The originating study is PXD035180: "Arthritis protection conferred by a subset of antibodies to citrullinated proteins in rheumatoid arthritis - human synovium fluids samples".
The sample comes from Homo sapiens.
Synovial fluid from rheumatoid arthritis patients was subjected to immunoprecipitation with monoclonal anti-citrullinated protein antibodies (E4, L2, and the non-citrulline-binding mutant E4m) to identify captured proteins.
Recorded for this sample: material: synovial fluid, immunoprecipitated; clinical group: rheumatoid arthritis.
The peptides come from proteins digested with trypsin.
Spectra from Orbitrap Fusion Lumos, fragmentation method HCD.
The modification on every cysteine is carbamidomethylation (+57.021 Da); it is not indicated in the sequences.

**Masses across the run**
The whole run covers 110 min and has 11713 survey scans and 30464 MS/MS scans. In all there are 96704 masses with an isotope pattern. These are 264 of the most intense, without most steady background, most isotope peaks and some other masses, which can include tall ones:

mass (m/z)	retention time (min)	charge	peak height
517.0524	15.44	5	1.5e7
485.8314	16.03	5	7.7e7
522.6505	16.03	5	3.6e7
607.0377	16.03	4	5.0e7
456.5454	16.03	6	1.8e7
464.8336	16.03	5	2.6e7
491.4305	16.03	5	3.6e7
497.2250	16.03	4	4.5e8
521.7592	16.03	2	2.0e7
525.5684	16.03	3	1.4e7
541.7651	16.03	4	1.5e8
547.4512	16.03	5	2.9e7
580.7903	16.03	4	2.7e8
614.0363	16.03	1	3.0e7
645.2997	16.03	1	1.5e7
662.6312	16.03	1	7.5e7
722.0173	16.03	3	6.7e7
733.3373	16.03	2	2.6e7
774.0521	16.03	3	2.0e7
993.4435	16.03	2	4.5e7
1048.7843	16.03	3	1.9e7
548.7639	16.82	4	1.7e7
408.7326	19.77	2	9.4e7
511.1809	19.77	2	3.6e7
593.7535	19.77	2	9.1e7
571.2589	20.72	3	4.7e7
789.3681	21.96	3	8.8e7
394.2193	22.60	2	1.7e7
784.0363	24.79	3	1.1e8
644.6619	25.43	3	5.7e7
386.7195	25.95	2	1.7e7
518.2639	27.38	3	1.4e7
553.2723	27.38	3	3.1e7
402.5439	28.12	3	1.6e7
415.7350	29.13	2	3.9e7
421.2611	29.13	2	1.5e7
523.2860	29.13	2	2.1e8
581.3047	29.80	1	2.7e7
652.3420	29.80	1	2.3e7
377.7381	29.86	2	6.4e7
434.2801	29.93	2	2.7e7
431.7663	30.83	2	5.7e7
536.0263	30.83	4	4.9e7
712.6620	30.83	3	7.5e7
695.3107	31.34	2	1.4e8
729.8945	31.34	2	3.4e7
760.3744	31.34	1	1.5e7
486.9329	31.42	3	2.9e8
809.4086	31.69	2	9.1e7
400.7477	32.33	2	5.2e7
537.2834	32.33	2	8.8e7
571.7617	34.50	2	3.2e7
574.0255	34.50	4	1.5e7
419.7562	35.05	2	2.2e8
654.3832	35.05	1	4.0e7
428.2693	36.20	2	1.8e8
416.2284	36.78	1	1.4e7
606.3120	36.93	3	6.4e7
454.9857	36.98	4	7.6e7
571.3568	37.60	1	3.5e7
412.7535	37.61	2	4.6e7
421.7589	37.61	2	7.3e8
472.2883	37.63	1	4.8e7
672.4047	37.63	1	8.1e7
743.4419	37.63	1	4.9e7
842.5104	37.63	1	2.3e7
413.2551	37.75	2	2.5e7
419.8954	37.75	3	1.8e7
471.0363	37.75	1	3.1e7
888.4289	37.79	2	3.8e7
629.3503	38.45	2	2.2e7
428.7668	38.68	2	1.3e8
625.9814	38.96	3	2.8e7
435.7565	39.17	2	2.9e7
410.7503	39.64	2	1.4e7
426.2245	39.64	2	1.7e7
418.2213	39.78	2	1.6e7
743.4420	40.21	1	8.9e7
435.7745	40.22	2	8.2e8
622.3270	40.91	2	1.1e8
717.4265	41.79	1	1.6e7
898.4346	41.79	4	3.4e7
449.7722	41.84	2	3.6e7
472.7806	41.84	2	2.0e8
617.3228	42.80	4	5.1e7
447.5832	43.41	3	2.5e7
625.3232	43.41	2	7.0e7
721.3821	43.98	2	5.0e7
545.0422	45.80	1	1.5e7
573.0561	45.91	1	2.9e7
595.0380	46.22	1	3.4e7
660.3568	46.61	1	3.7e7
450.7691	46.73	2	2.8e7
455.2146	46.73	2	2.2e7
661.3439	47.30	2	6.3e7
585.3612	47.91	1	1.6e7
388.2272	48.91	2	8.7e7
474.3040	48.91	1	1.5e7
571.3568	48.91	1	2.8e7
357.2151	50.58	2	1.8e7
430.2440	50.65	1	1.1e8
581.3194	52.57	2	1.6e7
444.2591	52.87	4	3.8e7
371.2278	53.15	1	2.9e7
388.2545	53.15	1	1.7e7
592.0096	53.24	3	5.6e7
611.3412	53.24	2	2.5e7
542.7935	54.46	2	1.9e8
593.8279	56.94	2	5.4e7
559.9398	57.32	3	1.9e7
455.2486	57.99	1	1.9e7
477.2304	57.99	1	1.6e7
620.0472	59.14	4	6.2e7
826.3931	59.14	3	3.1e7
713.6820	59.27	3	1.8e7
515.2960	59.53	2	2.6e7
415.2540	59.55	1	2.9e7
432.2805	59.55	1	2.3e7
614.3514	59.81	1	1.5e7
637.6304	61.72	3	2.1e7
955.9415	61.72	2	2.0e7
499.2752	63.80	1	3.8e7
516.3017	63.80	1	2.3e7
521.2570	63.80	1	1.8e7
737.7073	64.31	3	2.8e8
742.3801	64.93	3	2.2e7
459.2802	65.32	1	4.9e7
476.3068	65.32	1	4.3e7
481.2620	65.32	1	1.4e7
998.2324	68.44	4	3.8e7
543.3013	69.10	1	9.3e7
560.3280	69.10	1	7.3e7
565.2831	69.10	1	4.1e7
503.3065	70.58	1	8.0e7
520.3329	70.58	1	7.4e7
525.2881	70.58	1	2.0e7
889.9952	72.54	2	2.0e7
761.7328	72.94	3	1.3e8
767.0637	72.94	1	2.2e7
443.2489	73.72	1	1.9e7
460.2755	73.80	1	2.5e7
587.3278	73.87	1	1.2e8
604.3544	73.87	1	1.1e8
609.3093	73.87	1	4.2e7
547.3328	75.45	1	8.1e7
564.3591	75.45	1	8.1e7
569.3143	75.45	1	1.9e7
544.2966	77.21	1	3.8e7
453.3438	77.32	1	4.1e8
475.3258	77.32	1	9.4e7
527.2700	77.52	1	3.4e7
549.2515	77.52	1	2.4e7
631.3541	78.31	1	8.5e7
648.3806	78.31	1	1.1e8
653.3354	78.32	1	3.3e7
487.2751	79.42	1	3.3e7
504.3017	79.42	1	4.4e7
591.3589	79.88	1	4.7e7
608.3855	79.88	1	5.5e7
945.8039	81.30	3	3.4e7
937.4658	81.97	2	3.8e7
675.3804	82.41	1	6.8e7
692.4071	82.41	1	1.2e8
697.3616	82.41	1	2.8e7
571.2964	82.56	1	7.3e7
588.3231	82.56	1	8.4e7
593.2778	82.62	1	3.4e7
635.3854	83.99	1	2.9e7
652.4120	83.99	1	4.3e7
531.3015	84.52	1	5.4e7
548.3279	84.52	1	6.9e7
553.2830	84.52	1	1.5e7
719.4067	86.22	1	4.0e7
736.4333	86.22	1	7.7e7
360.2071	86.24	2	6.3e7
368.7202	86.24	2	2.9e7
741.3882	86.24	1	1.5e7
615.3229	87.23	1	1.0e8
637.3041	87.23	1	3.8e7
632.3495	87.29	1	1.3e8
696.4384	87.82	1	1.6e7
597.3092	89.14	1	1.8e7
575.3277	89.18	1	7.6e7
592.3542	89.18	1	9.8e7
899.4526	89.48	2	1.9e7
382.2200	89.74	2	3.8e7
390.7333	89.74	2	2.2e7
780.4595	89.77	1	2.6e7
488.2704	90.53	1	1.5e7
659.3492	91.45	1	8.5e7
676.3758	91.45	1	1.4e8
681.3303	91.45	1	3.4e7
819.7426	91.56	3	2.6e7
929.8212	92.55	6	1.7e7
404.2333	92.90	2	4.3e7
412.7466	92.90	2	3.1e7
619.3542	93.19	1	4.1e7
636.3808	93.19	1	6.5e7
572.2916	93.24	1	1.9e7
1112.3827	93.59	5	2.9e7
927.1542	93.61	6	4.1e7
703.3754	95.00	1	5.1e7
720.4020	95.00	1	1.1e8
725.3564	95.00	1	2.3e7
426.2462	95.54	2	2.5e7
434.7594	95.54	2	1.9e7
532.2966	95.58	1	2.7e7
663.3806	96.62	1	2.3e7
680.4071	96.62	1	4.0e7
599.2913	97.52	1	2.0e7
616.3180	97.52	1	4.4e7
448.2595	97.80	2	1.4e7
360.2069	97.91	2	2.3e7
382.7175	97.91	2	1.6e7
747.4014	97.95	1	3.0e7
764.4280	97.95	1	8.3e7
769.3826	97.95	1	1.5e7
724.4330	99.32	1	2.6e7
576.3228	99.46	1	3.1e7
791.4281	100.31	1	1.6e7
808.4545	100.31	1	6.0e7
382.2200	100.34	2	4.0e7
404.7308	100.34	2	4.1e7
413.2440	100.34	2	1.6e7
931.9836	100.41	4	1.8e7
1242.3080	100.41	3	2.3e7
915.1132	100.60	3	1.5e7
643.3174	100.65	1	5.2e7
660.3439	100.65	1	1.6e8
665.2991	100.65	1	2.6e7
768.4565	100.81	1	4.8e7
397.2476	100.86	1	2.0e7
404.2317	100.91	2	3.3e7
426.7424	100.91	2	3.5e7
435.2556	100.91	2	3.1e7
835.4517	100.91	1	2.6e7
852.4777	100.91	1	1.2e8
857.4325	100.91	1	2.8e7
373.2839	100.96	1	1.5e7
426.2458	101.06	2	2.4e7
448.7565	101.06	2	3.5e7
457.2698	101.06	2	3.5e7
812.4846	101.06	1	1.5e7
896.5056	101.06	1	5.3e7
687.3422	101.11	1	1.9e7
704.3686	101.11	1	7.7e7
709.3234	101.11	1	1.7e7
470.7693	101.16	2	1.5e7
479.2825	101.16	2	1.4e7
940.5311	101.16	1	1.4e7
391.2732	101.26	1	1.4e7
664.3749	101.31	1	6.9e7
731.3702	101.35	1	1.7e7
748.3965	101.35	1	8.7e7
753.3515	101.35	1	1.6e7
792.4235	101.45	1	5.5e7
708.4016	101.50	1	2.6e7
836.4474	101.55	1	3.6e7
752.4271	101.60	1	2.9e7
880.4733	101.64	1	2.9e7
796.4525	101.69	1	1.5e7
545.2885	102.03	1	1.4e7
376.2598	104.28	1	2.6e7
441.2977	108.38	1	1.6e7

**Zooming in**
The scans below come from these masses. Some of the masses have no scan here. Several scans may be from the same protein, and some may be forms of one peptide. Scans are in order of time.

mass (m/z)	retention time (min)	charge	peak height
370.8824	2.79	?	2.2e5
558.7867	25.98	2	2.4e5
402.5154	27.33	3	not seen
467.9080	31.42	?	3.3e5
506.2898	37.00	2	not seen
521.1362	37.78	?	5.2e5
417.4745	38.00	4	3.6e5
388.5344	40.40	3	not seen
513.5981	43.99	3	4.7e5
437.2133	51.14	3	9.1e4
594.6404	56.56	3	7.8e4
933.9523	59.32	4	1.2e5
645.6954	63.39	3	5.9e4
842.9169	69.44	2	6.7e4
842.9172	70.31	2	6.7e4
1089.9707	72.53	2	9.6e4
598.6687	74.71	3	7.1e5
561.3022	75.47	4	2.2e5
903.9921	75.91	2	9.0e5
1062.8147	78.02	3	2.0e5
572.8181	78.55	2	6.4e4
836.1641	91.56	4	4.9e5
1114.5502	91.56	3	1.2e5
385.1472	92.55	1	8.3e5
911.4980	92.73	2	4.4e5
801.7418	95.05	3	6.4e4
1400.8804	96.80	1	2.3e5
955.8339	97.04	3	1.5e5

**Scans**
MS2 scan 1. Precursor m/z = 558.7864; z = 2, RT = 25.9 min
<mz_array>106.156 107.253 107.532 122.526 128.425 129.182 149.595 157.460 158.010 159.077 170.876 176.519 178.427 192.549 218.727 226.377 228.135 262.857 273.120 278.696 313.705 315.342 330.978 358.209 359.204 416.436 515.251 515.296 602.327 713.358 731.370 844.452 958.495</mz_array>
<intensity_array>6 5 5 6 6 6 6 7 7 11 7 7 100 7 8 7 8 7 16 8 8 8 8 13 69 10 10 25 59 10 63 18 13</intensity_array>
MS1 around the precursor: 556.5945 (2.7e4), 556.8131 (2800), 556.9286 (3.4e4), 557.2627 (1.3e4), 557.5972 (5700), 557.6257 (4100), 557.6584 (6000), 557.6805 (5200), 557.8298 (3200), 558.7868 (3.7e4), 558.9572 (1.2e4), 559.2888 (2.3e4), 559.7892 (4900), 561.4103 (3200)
What it could be:
#1 GSQLEDQALR - 75%
#2 something unlisted - 25%
Protein: Uncharacterized protein ZSWIM9 (ZSWIM9, Q86XI8), if the peptide is right
Marked peaks:
273.120 → b3
515.251 → b5
602.327 → y5
713.358 → y6-H2O
731.370 → y6
844.452 → y7

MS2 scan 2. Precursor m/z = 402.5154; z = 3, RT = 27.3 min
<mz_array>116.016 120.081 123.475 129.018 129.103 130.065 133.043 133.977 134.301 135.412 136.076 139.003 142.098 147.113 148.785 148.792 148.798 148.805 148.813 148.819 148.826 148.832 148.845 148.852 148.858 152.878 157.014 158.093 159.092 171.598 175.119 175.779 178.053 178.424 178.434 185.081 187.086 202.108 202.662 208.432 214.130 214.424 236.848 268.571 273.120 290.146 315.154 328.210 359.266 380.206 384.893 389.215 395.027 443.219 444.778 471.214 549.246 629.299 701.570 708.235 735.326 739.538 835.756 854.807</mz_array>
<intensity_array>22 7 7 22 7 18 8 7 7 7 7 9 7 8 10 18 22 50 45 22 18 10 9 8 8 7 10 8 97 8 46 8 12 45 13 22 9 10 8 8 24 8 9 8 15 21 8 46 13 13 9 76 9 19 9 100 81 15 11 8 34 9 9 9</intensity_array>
What it could be:
#1 RGPCWCVDR - 99%
Protein: Insulin-like growth factor-binding protein 6 (IGFBP6, P24592)
Marked peaks:
133.043 → imm(C(cam))
158.093 → y1-NH3
159.092 → imm(W)
175.119 → y1
214.130 → b2
273.120 → y2-NH3
290.146 → y2
389.215 → y3
443.219 → a4
471.214 → b4
549.246 → y4
735.326 → y5

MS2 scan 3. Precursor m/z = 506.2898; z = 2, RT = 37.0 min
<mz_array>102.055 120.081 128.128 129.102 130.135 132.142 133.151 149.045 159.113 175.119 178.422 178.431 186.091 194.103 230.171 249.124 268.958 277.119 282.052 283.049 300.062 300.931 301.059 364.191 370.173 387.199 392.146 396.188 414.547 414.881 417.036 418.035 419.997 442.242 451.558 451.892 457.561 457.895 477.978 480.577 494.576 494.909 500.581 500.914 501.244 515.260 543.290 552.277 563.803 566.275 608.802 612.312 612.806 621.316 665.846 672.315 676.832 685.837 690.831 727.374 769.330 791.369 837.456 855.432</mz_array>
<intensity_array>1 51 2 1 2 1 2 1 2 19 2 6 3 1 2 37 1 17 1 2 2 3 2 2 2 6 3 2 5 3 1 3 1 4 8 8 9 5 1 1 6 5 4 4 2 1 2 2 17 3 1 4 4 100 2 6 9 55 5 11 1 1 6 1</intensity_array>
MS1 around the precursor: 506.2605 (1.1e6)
What it could be:
#1 KRPSGVPDR - 70%
#2 something unlisted - 30%
Protein: Immunoglobulin lambda-1 light chain (P0DOX8) (or a close relative), if the peptide is right
Marked peaks:
175.119 → y1
364.191 → y7++
370.173 → y3-NH3
387.199 → y3
442.242 → y8++
543.290 → y5
612.312 → y6-H2O
727.374 → y7
837.456 → b8

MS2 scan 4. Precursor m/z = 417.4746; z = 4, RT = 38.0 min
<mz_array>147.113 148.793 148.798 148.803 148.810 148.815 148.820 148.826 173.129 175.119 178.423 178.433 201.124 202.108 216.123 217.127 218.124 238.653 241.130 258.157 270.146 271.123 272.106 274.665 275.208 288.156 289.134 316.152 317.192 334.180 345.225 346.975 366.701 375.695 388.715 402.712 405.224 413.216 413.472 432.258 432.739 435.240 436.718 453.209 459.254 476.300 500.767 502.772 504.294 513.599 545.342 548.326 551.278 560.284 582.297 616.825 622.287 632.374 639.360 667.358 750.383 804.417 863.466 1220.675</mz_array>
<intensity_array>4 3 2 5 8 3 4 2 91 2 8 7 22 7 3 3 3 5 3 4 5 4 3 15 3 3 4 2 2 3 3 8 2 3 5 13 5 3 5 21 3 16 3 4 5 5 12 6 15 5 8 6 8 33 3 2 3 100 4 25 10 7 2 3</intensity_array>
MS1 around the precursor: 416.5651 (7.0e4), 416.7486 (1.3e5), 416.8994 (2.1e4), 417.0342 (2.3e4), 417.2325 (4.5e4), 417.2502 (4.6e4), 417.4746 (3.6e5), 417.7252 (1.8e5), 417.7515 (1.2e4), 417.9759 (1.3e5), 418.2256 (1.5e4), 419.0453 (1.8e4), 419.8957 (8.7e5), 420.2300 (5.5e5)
What it could be:
#1 TRFVYHLSDLCKK - 99%
Protein: Immunoglobulin J chain (JCHAIN, P01591)
Marked peaks:
147.113 → y1
218.124 → y3++
241.130 → b2-NH3
258.157 → b2
274.665 → y4++
275.208 → y2
316.152 → int LSD
334.180 → b5++
375.695 → y6++
402.712 → b6++
405.224 → b3
413.216 → precursor-NH3++++
435.240 → y3
453.209 → int HLSD
459.254 → b7++
476.300 → a4
500.767 → y8++
502.772 → b8++
504.294 → b4
548.326 → y4
551.278 → b9-H2O++
560.284 → b9++
582.297 → y9++
616.825 → b10++
639.360 → a5
667.358 → b5
750.383 → y6
804.417 → b6
863.466 → y7

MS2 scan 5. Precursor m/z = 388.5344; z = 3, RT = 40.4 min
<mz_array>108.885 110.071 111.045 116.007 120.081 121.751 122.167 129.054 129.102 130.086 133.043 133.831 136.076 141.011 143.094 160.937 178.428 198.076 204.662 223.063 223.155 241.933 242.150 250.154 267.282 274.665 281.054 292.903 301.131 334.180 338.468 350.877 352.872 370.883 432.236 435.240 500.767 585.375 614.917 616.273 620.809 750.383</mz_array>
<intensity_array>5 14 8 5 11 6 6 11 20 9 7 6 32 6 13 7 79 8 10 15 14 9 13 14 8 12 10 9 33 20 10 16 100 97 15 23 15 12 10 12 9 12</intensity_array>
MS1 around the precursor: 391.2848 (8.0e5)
Relative to scan 4, this peptide measures about 503.29 Da lighter. Recurring here: that scan's y3, y4++, y6 and y8++. Shifted by that mass: that scan's b6 to 301.131 (b2 here).
What it could be:
#1 YHLSDLCKK - 99%
Protein: Immunoglobulin J chain (JCHAIN, P01591)
Marked peaks:
110.071 → imm(H)
129.102 → y1-H2O
130.086 → y1-NH3
133.043 → imm(C(cam))
136.076 → imm(Y)
274.665 → y4++
301.131 → b2
334.180 → y8+++
432.236 → y7++
435.240 → y3
500.767 → y8++
616.273 → b5
750.383 → y6

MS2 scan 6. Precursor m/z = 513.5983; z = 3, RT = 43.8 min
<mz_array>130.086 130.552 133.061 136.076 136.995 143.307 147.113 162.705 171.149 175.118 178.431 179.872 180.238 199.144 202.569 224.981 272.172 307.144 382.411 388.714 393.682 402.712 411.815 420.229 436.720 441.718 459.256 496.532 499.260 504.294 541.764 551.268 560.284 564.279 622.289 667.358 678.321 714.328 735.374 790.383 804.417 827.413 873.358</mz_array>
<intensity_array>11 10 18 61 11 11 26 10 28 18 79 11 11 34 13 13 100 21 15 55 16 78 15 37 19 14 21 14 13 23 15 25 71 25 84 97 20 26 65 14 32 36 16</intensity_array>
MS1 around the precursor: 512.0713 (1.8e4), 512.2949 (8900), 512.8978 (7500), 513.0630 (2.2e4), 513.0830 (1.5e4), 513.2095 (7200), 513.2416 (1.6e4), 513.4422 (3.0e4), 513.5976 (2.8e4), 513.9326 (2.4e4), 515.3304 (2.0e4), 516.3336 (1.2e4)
Compared with scan 4, this peptide measures about 128.10 Da lighter. Recurring here: scan 4's b4, b5, b6, b6++, b7++, b9++ and y1. Shifted by that mass, divided by the ion's charge: scan 4's y3 to 307.144 (y2 here), y4 to 420.229 (y3 here), y6 to 622.289 (y5 here), y7 to 735.374 (y6 here), y8++ to 436.720 (y7++ here).
What it could be:
#1 TRFVYHLSDLCK - 99%
Protein: Immunoglobulin J chain (JCHAIN, P01591)
Marked peaks:
130.086 → y1-NH3
136.076 → imm(Y)
147.113 → y1
307.144 → y2
402.712 → b6++
420.229 → y3
436.720 → y7++
459.256 → b7++
504.294 → b4
560.284 → b9++
622.289 → y5
667.358 → b5
735.374 → y6
804.417 → b6

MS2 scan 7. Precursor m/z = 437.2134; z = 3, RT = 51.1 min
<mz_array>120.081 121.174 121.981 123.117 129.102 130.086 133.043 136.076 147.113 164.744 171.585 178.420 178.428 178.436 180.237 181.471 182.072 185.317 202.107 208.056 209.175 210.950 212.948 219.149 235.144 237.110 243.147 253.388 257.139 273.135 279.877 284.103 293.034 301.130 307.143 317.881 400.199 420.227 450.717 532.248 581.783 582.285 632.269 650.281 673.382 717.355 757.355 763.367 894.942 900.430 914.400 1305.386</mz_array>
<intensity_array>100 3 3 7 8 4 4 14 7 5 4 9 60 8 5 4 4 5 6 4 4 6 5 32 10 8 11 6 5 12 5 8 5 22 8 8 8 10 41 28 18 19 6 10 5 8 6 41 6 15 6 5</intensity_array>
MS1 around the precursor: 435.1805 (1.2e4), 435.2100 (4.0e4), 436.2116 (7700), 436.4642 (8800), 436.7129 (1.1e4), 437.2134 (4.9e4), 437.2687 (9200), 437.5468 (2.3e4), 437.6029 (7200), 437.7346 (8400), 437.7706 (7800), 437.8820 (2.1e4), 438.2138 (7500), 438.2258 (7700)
Against scan 6, the neutral mass is about 229.15 Da lighter. Shared peaks include that scan's y1, y2 and y3.
What it could be:
#1 FVYHLS(+27.99)DLCK - 90%
Protein: Immunoglobulin J chain (JCHAIN, P01591)
Marked peaks:
120.081 → imm(F)
129.102 → y1-H2O
130.086 → y1-NH3
133.043 → imm(C(cam))
136.076 → imm(Y)
147.113 → y1
202.107 → y3-NH3++
219.149 → a2
273.135 → int YH-CO
301.130 → int YH
307.143 → y2
400.199 → int VYH
420.227 → y3
450.717 → y7++
532.248 → y8++
581.783 → y9++
582.285 → y9++ isotope
632.269 → y5-H2O
650.281 → y5
763.367 → y6
900.430 → y7

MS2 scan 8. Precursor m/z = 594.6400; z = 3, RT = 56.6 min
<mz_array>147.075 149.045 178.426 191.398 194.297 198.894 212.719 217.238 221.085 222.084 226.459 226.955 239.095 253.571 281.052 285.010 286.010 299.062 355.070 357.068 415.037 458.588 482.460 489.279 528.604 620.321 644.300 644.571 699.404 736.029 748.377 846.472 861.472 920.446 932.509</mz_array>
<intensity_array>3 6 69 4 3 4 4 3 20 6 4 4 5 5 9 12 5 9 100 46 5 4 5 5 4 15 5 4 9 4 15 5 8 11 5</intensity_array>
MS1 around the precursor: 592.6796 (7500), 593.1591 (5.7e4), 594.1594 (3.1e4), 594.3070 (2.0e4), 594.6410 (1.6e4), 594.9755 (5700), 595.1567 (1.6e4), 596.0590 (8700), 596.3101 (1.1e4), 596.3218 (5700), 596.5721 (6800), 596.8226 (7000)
What it could be:
#1 DNAKNTLYLQMNSLR at M+1 - 80%
#2 ENAKNSLYLQMNSLR at M+1 - 10%
Protein: Immunoglobulin heavy variable 3-74 (IGHV3-74, A0A0B4J1X5), if the peptide is right
Marked peaks for the first candidate:
489.279 → y4
620.321 → y5
644.300 → b6
748.377 → y6
861.472 → y7
920.446 → b8

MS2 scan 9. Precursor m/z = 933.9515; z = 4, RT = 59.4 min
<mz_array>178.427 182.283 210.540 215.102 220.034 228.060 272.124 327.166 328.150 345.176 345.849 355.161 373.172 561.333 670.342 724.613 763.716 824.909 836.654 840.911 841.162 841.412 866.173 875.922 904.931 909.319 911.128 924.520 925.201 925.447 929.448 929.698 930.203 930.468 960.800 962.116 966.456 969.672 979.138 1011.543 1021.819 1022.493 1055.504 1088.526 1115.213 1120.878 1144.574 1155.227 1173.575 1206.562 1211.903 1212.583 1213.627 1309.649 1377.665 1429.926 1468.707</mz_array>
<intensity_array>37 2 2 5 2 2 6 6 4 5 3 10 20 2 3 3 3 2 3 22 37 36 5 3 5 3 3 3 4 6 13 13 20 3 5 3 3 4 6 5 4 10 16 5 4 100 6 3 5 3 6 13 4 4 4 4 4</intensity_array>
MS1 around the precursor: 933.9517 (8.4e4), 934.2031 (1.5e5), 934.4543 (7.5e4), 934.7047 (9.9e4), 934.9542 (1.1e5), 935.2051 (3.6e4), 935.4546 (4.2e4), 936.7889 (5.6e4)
What it could be:
#1 VDGTPVTQGMETTQPSKQS(+27.99)NNKYMASSYLTLTAR - 15%
#2 VDGTPVTQGMETTQPS(+27.99)KQSNNKYMASSYLTLTAR - 15%
#3 something unlisted - 70%
Marked peaks for the first candidate:
215.102 → b2
272.124 → b3
327.166 → int TQP
345.176 → a4
355.161 → b4-H2O
373.172 → b4
561.333 → y5
670.342 → b7
866.173 → y31++++
924.520 → y8
929.448 → precursor-H2O++++
929.698 → precursor-NH3++++
979.138 → y26+++
1011.543 → y9
1021.819 → y27+++
1055.504 → y28+++
1088.526 → y29+++
1120.878 → y30+++
1144.574 → y20++
1173.575 → y32+++
1211.903 → y33+++
1213.627 → y11
1309.649 → y23++

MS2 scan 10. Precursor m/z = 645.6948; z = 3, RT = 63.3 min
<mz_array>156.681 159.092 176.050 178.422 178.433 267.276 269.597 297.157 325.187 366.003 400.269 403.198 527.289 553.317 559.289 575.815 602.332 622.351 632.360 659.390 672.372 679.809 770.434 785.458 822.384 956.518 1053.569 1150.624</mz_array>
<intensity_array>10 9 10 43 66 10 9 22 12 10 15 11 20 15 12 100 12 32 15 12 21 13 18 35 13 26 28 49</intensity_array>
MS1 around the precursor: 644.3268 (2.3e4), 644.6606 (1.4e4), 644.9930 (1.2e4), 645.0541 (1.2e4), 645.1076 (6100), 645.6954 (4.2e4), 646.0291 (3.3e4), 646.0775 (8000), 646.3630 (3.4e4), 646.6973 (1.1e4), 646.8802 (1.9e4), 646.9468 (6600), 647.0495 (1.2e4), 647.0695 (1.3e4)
What it could be:
#1 APQVYILPPPAEQLS(+27.99)RK - 85%
#2 something unlisted - 15%
Marked peaks:
297.157 → b3
325.187 → int PQV
527.289 → y9++
559.289 → b5
575.815 → y10++
632.360 → y11++
659.390 → y5
672.372 → b6
770.434 → y13++
785.458 → b7
956.518 → y8
1053.569 → y9
1150.624 → y10

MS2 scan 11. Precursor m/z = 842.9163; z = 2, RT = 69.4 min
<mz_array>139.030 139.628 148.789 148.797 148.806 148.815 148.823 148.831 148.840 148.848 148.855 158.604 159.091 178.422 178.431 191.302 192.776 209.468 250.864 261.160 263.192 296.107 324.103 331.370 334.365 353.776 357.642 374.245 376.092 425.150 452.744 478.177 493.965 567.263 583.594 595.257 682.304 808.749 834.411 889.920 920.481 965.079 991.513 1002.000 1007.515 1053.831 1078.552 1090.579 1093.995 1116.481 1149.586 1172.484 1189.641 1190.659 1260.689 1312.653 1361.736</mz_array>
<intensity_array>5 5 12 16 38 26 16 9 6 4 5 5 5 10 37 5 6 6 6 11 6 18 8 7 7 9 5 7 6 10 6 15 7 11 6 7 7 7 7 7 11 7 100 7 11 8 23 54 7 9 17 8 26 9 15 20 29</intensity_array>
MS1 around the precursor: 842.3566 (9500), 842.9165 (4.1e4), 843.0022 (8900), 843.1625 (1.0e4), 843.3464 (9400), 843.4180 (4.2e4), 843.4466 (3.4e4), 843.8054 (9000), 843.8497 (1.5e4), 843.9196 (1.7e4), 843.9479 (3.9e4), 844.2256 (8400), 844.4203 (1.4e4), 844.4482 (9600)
What it could be:
#1 CYTAVVPLVYGGET(+27.99)K - 35%
#2 something unlisted - 65%
Protein: Immunoglobulin J chain (JCHAIN, P01591), if the peptide is right
Marked peaks:
296.107 → a2
324.103 → b2
425.150 → b3
478.177 → b4-H2O
567.263 → a5
595.257 → b5
682.304 → y6
834.411 → precursor-NH3++
991.513 → y9
1090.579 → y10
1189.641 → y11
1260.689 → y12
1361.736 → y13

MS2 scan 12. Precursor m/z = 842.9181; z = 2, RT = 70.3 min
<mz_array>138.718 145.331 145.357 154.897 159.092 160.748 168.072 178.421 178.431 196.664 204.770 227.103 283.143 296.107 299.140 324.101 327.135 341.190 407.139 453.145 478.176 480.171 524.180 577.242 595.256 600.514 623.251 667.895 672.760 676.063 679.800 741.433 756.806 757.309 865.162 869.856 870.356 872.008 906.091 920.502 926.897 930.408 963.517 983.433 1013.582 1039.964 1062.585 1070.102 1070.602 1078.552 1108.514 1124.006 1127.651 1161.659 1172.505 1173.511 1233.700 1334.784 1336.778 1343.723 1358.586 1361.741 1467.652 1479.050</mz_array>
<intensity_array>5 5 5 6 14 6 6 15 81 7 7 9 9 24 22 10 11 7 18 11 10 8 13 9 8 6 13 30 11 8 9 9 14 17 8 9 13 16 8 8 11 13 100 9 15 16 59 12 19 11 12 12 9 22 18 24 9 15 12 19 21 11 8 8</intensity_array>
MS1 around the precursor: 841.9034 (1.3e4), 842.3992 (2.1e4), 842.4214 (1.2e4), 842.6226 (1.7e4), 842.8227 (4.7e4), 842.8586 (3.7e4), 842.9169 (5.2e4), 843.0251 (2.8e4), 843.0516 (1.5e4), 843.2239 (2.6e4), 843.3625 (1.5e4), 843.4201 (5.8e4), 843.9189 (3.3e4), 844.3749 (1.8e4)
What it could be:
#1 CYT(+27.99)AVVPLVYGGETK - 40%
#2 something unlisted - 60%
Protein: Immunoglobulin J chain (JCHAIN, P01591), if the peptide is right
Marked peaks:
296.107 → a2
324.101 → b2
453.145 → b3
524.180 → b4
595.256 → a5
623.251 → b5
963.517 → y9
1062.585 → y10
1161.659 → y11
1343.723 → y13-H2O
1361.741 → y13

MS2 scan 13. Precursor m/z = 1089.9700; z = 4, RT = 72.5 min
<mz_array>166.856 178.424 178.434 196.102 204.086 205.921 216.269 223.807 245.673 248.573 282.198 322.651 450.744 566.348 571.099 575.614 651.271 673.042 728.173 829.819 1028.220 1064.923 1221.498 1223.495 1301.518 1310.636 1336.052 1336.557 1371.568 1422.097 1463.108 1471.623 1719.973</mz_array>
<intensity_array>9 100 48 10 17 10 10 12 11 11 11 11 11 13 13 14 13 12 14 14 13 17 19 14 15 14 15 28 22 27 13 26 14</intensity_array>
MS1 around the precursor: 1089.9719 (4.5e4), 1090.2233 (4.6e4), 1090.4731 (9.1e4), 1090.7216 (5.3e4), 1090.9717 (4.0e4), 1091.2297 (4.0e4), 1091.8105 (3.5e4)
What it could be:
#1 CDPTEVELDNQIVTATQSNICDEDSATETCYTYDRNK at M+1 - 60%
#2 something unlisted - 40%
Protein: Immunoglobulin J chain (JCHAIN, P01591), if the peptide is right
Marked peaks:
1221.498 → y20++
1301.518 → b11
1336.052 → y22++
1336.557 → y22++ isotope
1371.568 → y23++
1422.097 → y24++
1463.108 → y25-NH3++
1471.623 → y25++

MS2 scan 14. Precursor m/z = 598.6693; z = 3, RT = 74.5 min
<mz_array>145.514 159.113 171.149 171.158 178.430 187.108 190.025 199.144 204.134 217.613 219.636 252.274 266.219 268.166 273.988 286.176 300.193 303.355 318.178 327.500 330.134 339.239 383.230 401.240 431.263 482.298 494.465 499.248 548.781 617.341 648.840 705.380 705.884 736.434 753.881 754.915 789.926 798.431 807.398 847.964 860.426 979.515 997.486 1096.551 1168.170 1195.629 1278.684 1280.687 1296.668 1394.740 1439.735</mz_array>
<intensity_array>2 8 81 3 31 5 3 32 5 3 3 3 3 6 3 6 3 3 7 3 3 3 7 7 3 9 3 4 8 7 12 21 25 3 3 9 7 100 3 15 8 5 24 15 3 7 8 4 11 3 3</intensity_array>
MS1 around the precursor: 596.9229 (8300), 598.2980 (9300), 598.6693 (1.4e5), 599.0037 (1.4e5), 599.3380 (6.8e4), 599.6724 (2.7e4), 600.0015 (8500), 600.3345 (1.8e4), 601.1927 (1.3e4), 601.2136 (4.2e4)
What it could be:
#1 VVSVLTVVHQDWLNGK - 99%
Protein: Immunoglobulin heavy constant gamma 2 (IGHG2, P01859)
Marked peaks:
171.149 → a2
187.108 → y2-NH3
199.144 → b2
204.134 → y2
268.166 → b3-H2O
286.176 → b3
300.193 → int SVL
318.178 → y3
401.240 → int SVLT
431.263 → y4
499.248 → y8++
548.781 → y9++
617.341 → y5
648.840 → y11++
705.380 → y12++
705.884 → y12++ isotope
754.915 → y13++
789.926 → y14-NH3++
798.431 → y14++
847.964 → y15++
860.426 → y7
997.486 → y8
1096.551 → y9
1195.629 → y10
1296.668 → y11

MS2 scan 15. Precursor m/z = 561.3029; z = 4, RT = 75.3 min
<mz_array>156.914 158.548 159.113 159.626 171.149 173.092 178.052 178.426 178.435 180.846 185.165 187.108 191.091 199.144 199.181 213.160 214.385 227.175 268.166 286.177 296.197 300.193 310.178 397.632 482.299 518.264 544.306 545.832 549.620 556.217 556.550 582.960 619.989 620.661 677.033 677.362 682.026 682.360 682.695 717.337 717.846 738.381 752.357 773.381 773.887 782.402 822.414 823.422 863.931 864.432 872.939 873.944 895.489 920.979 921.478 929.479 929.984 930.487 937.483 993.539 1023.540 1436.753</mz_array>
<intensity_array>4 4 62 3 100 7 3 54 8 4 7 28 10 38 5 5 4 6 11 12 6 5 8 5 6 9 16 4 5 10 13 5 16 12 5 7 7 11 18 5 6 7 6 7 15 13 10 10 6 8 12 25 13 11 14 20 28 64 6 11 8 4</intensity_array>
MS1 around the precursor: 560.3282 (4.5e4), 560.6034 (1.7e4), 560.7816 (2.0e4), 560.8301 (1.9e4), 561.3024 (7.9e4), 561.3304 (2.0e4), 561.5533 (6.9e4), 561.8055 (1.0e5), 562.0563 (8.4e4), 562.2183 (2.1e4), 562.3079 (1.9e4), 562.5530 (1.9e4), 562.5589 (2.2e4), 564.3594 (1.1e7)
What it could be: none found

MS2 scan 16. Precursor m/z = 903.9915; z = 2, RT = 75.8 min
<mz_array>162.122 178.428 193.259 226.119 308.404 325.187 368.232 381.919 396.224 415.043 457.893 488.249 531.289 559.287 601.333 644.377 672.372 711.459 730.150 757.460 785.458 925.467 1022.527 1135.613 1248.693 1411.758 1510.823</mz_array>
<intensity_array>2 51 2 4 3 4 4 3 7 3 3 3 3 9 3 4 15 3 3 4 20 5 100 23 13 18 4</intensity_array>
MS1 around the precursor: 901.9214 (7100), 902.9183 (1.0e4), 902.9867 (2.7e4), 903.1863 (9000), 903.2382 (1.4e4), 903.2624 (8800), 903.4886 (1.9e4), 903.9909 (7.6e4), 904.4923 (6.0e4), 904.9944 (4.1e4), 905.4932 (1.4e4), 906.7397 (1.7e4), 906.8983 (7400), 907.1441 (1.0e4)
What it could be:
#1 APQVYILPPPAEQLS(+27.99)R - 35%
#2 something unlisted - 65%
Marked peaks:
226.119 → int PQ
325.187 → int PQV
368.232 → a4
396.224 → b4
488.249 → int PQVY
531.289 → y4
559.287 → b5
601.333 → int PQVYI
644.377 → a6
672.372 → b6
757.460 → a7
785.458 → b7
925.467 → y8
1022.527 → y9
1135.613 → y10
1248.693 → y11
1411.758 → y12
1510.823 → y13

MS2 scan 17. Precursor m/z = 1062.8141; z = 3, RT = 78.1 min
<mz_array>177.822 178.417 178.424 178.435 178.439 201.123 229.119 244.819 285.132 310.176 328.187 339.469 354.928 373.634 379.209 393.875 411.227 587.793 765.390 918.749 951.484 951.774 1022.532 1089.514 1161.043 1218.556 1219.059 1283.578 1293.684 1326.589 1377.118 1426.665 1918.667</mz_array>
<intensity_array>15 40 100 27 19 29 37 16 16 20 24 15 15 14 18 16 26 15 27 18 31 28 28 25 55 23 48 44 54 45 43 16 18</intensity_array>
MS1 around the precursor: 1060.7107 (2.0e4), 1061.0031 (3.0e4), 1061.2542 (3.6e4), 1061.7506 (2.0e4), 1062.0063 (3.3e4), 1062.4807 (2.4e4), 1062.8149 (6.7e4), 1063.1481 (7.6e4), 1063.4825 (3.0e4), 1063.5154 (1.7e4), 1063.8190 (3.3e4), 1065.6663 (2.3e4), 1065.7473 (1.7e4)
What it could be:
#1 DIVEYYNDSNGSHVLQGRFGCEIENNR at M+1 - 50%
#2 something unlisted - 50%
Protein: Zinc-alpha-2-glycoprotein (AZGP1, P25311), if the peptide is right
Marked peaks:
201.123 → a2
229.119 → b2
310.176 → b3-H2O
328.187 → b3
1089.514 → b19-NH3++
1283.578 → y22++

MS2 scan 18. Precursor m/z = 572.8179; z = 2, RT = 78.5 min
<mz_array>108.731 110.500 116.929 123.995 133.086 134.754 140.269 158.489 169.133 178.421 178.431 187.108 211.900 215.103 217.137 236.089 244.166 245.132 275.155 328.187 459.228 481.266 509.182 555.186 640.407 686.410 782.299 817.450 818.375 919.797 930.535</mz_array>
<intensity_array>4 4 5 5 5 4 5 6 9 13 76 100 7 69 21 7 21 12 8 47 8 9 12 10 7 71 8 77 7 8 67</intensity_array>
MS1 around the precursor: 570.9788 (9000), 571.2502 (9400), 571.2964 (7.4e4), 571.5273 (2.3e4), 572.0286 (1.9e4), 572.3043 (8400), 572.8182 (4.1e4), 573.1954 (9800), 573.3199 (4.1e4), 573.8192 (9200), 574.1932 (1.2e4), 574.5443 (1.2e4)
What it could be:
#1 DVLMIS(+27.99)LTPK - 25%
#2 DVLMISLT(+27.99)PK - 15%
#3 something unlisted - 60%
Marked peaks for the first candidate:
187.108 → a2
215.103 → b2
217.137 → int LM-CO
244.166 → y2
245.132 → int LM
328.187 → b3
459.228 → b4
686.410 → y6
817.450 → y7
930.535 → y8

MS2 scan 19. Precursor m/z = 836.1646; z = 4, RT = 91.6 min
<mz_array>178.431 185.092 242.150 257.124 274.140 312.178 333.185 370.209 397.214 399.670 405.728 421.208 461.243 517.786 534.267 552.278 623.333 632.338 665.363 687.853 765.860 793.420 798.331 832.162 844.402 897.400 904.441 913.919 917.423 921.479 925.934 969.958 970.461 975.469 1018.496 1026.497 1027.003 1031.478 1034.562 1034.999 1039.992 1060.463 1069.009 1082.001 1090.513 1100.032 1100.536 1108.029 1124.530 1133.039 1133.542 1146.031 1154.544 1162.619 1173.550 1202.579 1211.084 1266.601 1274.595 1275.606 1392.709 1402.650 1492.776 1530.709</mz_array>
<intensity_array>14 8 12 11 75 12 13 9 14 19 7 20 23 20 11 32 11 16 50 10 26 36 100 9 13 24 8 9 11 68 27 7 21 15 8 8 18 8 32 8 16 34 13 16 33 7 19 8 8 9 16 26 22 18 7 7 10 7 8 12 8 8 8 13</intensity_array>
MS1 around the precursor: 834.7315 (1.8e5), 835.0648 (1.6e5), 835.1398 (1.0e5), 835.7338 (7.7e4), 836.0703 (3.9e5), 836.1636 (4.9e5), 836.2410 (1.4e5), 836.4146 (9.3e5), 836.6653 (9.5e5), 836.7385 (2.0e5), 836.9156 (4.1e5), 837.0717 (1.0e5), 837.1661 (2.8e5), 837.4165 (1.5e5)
What it could be:
#1 HLDSVLQQLQTEVYR(+0.98)GAQTLYVPNCDHR - 90%
Protein: Insulin-like growth factor-binding protein 6 (IGFBP6, P24592)
Marked peaks:
242.150 → int LQ
257.124 → int QQ
312.178 → y2
333.185 → b6++
370.209 → int LQQ
397.214 → b7++
399.670 → y6++
461.243 → b8++
517.786 → b9++
534.267 → b5-H2O
552.278 → b5
623.333 → b11-H2O++
632.338 → b11++
665.363 → b6
687.853 → b12-H2O++
765.860 → y13++
793.420 → b7
798.331 → y6
844.402 → y14++
897.400 → y7
917.423 → y15-NH3++
921.479 → b8
925.934 → y15++
975.469 → y16++
1031.478 → y17-NH3++
1034.562 → b9
1039.992 → y17++
1060.463 → y8
1082.001 → y18-NH3++
1090.513 → y18++
1146.031 → y19-NH3++
1154.544 → y19++
1162.619 → b10
1173.550 → y9
1202.579 → y20-NH3++
1211.084 → y20++
1266.601 → y21-NH3++
1274.595 → y10
1275.606 → y10 isotope
1392.709 → b12
1402.650 → y11
1530.709 → y13

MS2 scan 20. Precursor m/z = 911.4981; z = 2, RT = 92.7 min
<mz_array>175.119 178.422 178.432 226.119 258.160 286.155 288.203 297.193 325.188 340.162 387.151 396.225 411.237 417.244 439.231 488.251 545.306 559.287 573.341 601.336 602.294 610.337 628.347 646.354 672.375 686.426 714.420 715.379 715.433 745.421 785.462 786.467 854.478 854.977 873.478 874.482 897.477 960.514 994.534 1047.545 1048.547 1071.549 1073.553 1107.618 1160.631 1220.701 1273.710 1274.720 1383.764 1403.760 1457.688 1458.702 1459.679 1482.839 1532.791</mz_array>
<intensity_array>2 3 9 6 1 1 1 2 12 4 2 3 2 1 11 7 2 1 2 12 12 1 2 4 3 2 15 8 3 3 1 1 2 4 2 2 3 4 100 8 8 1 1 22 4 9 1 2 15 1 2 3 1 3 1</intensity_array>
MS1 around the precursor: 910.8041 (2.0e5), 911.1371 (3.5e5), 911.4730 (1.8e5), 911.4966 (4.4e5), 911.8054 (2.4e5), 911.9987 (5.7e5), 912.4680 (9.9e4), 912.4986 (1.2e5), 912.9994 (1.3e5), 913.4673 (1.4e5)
What it could be:
#1 (+43.01)-APQVYILPPPAEQLSR - 90%
Marked peaks:
175.119 → y1
226.119 → int PQ
325.188 → int PQV
340.162 → b3
411.237 → a4
439.231 → b4
488.251 → int PQVY
545.306 → y10-H2O++
601.336 → int PQVYI
602.294 → b5
714.420 → int PQVYIL
715.379 → b6
854.478 → y15++
854.977 → y15++ isotope
897.477 → y8
994.534 → y9
1107.618 → y10
1220.701 → y11
1383.764 → y12
1482.839 → y13

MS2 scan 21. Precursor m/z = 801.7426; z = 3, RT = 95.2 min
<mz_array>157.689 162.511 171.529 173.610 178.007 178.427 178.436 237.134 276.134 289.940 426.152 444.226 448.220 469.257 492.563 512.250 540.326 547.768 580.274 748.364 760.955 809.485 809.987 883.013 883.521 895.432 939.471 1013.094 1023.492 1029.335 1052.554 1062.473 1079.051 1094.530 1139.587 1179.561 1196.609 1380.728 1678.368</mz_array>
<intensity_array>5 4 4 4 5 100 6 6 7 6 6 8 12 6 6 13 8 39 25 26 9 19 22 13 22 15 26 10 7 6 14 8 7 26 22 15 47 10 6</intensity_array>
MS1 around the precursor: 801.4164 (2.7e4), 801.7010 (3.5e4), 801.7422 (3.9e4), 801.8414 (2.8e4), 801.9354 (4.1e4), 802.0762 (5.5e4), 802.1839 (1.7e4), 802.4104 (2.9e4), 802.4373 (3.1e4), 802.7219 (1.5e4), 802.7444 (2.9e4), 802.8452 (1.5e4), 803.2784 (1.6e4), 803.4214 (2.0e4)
What it could be:
#1 HVEDVPAFQALGSLNDLQFFR - 99%
Protein: Zinc-alpha-2-glycoprotein (AZGP1, P25311)
Marked peaks:
237.134 → b2
276.134 → int FQ
444.226 → int PAFQ
448.220 → b8++
469.257 → y3
512.250 → b9++
547.768 → b10++
580.274 → b5
748.364 → b7
895.432 → b8
939.471 → y7
1023.492 → b9
1052.554 → y8
1094.530 → b10
1139.587 → y9
1196.609 → y10
1380.728 → y12

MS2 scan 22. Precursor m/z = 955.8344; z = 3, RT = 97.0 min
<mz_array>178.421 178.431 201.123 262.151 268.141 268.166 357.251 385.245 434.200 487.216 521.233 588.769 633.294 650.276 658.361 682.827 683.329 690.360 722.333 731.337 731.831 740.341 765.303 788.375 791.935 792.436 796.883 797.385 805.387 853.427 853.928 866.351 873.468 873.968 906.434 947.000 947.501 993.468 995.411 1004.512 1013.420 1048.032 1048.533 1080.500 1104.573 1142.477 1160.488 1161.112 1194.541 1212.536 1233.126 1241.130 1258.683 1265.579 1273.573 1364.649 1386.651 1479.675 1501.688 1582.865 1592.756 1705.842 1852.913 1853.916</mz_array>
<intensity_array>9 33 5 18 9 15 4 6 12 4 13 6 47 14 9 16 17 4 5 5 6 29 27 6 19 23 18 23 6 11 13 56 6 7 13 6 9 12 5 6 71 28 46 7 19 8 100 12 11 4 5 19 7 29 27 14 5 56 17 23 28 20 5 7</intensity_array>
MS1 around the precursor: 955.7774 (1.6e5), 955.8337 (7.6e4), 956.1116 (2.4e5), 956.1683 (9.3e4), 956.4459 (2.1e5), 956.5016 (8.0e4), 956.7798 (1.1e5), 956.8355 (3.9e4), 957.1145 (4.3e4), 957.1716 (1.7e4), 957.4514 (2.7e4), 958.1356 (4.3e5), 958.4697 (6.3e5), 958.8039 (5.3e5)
What it could be:
#1 ATLVCLISDFYPGAVTVAWKADGSPVK - 90%
Protein: Immunoglobulin lambda-1 light chain (P0DOX8) (or a close relative)
Marked peaks:
268.166 → b3-H2O
357.251 → a4
385.245 → b4
658.361 → b6
791.935 → y16++
792.436 → y16++ isotope
873.468 → y17++
873.968 → y17++ isotope
947.000 → y18++
947.501 → y18++ isotope
1004.512 → y19++
1048.032 → y20++
1048.533 → y20++ isotope
1104.573 → y21++
1161.112 → y22++
1241.130 → y23++
1258.683 → y12
1582.865 → y16

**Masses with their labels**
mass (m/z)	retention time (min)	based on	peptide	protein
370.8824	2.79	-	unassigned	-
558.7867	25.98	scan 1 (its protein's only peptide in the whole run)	GSQLEDQALR (uncertain)	ZSWIM9, if the peptide is right (rests on one peptide)
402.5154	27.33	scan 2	RGPCWCVDR	IGFBP6
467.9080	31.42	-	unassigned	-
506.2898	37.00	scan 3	KRPSGVPDR (uncertain)	Immunoglobulin lambda-1 light chain (P0DOX8) (or a close relative), if the peptide is right
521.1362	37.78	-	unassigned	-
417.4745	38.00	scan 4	TRFVYHLSDLCKK	JCHAIN
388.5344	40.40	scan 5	YHLSDLCKK	JCHAIN
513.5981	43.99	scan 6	TRFVYHLSDLCK	JCHAIN
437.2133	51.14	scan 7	FVYHLS(+27.99)DLCK	JCHAIN
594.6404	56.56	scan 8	DNAKNTLYLQMNSLR at M+1 (uncertain)	IGHV3-74, if the peptide is right
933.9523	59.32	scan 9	VDGTPVTQGMETTQPSKQS(+27.99)NNKYMASSYLTLTAR (only a guess)	-
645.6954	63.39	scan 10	APQVYILPPPAEQLS(+27.99)RK	-
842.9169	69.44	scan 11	CYTAVVPLVYGGET(+27.99)K (only a guess)	JCHAIN, if the peptide is right
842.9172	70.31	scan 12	CYT(+27.99)AVVPLVYGGETK (only a guess)	JCHAIN, if the peptide is right
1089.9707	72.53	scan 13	CDPTEVELDNQIVTATQSNICDEDSATETCYTYDRNK at M+1 (uncertain)	JCHAIN, if the peptide is right
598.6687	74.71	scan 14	VVSVLTVVHQDWLNGK	IGHG2
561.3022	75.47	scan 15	unassigned	-
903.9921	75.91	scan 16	APQVYILPPPAEQLS(+27.99)R (only a guess)	-
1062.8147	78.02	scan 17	DIVEYYNDSNGSHVLQGRFGCEIENNR at M+1 (uncertain)	AZGP1, if the peptide is right
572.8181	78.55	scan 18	DVLMIS(+27.99)LTPK (only a guess)	-
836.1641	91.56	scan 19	HLDSVLQQLQTEVYR(+0.98)GAQTLYVPNCDHR	IGFBP6
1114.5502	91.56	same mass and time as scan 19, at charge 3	HLDSVLQQLQTEVYR(+0.98)GAQTLYVPNCDHR	IGFBP6
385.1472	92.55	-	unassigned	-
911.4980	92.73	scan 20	(+43.01)-APQVYILPPPAEQLSR	-
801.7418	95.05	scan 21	HVEDVPAFQALGSLNDLQFFR	AZGP1
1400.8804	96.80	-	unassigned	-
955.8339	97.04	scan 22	ATLVCLISDFYPGAVTVAWKADGSPVK	Immunoglobulin lambda-1 light chain (P0DOX8) (or a close relative)

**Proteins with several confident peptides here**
- Scans 2 and 19: 2 peptides of Insulin-like growth factor-binding protein 6 (IGFBP6, P24592). These scans cover residues 166-193 and 209-217 of its 240 residues.
- Scans 4, 5, 6 and 7: 4 peptides of Immunoglobulin J chain (JCHAIN, P01591). These scans cover residues 81-93 of its 159 residues. Scans 11, 12 and 13 may belong here too.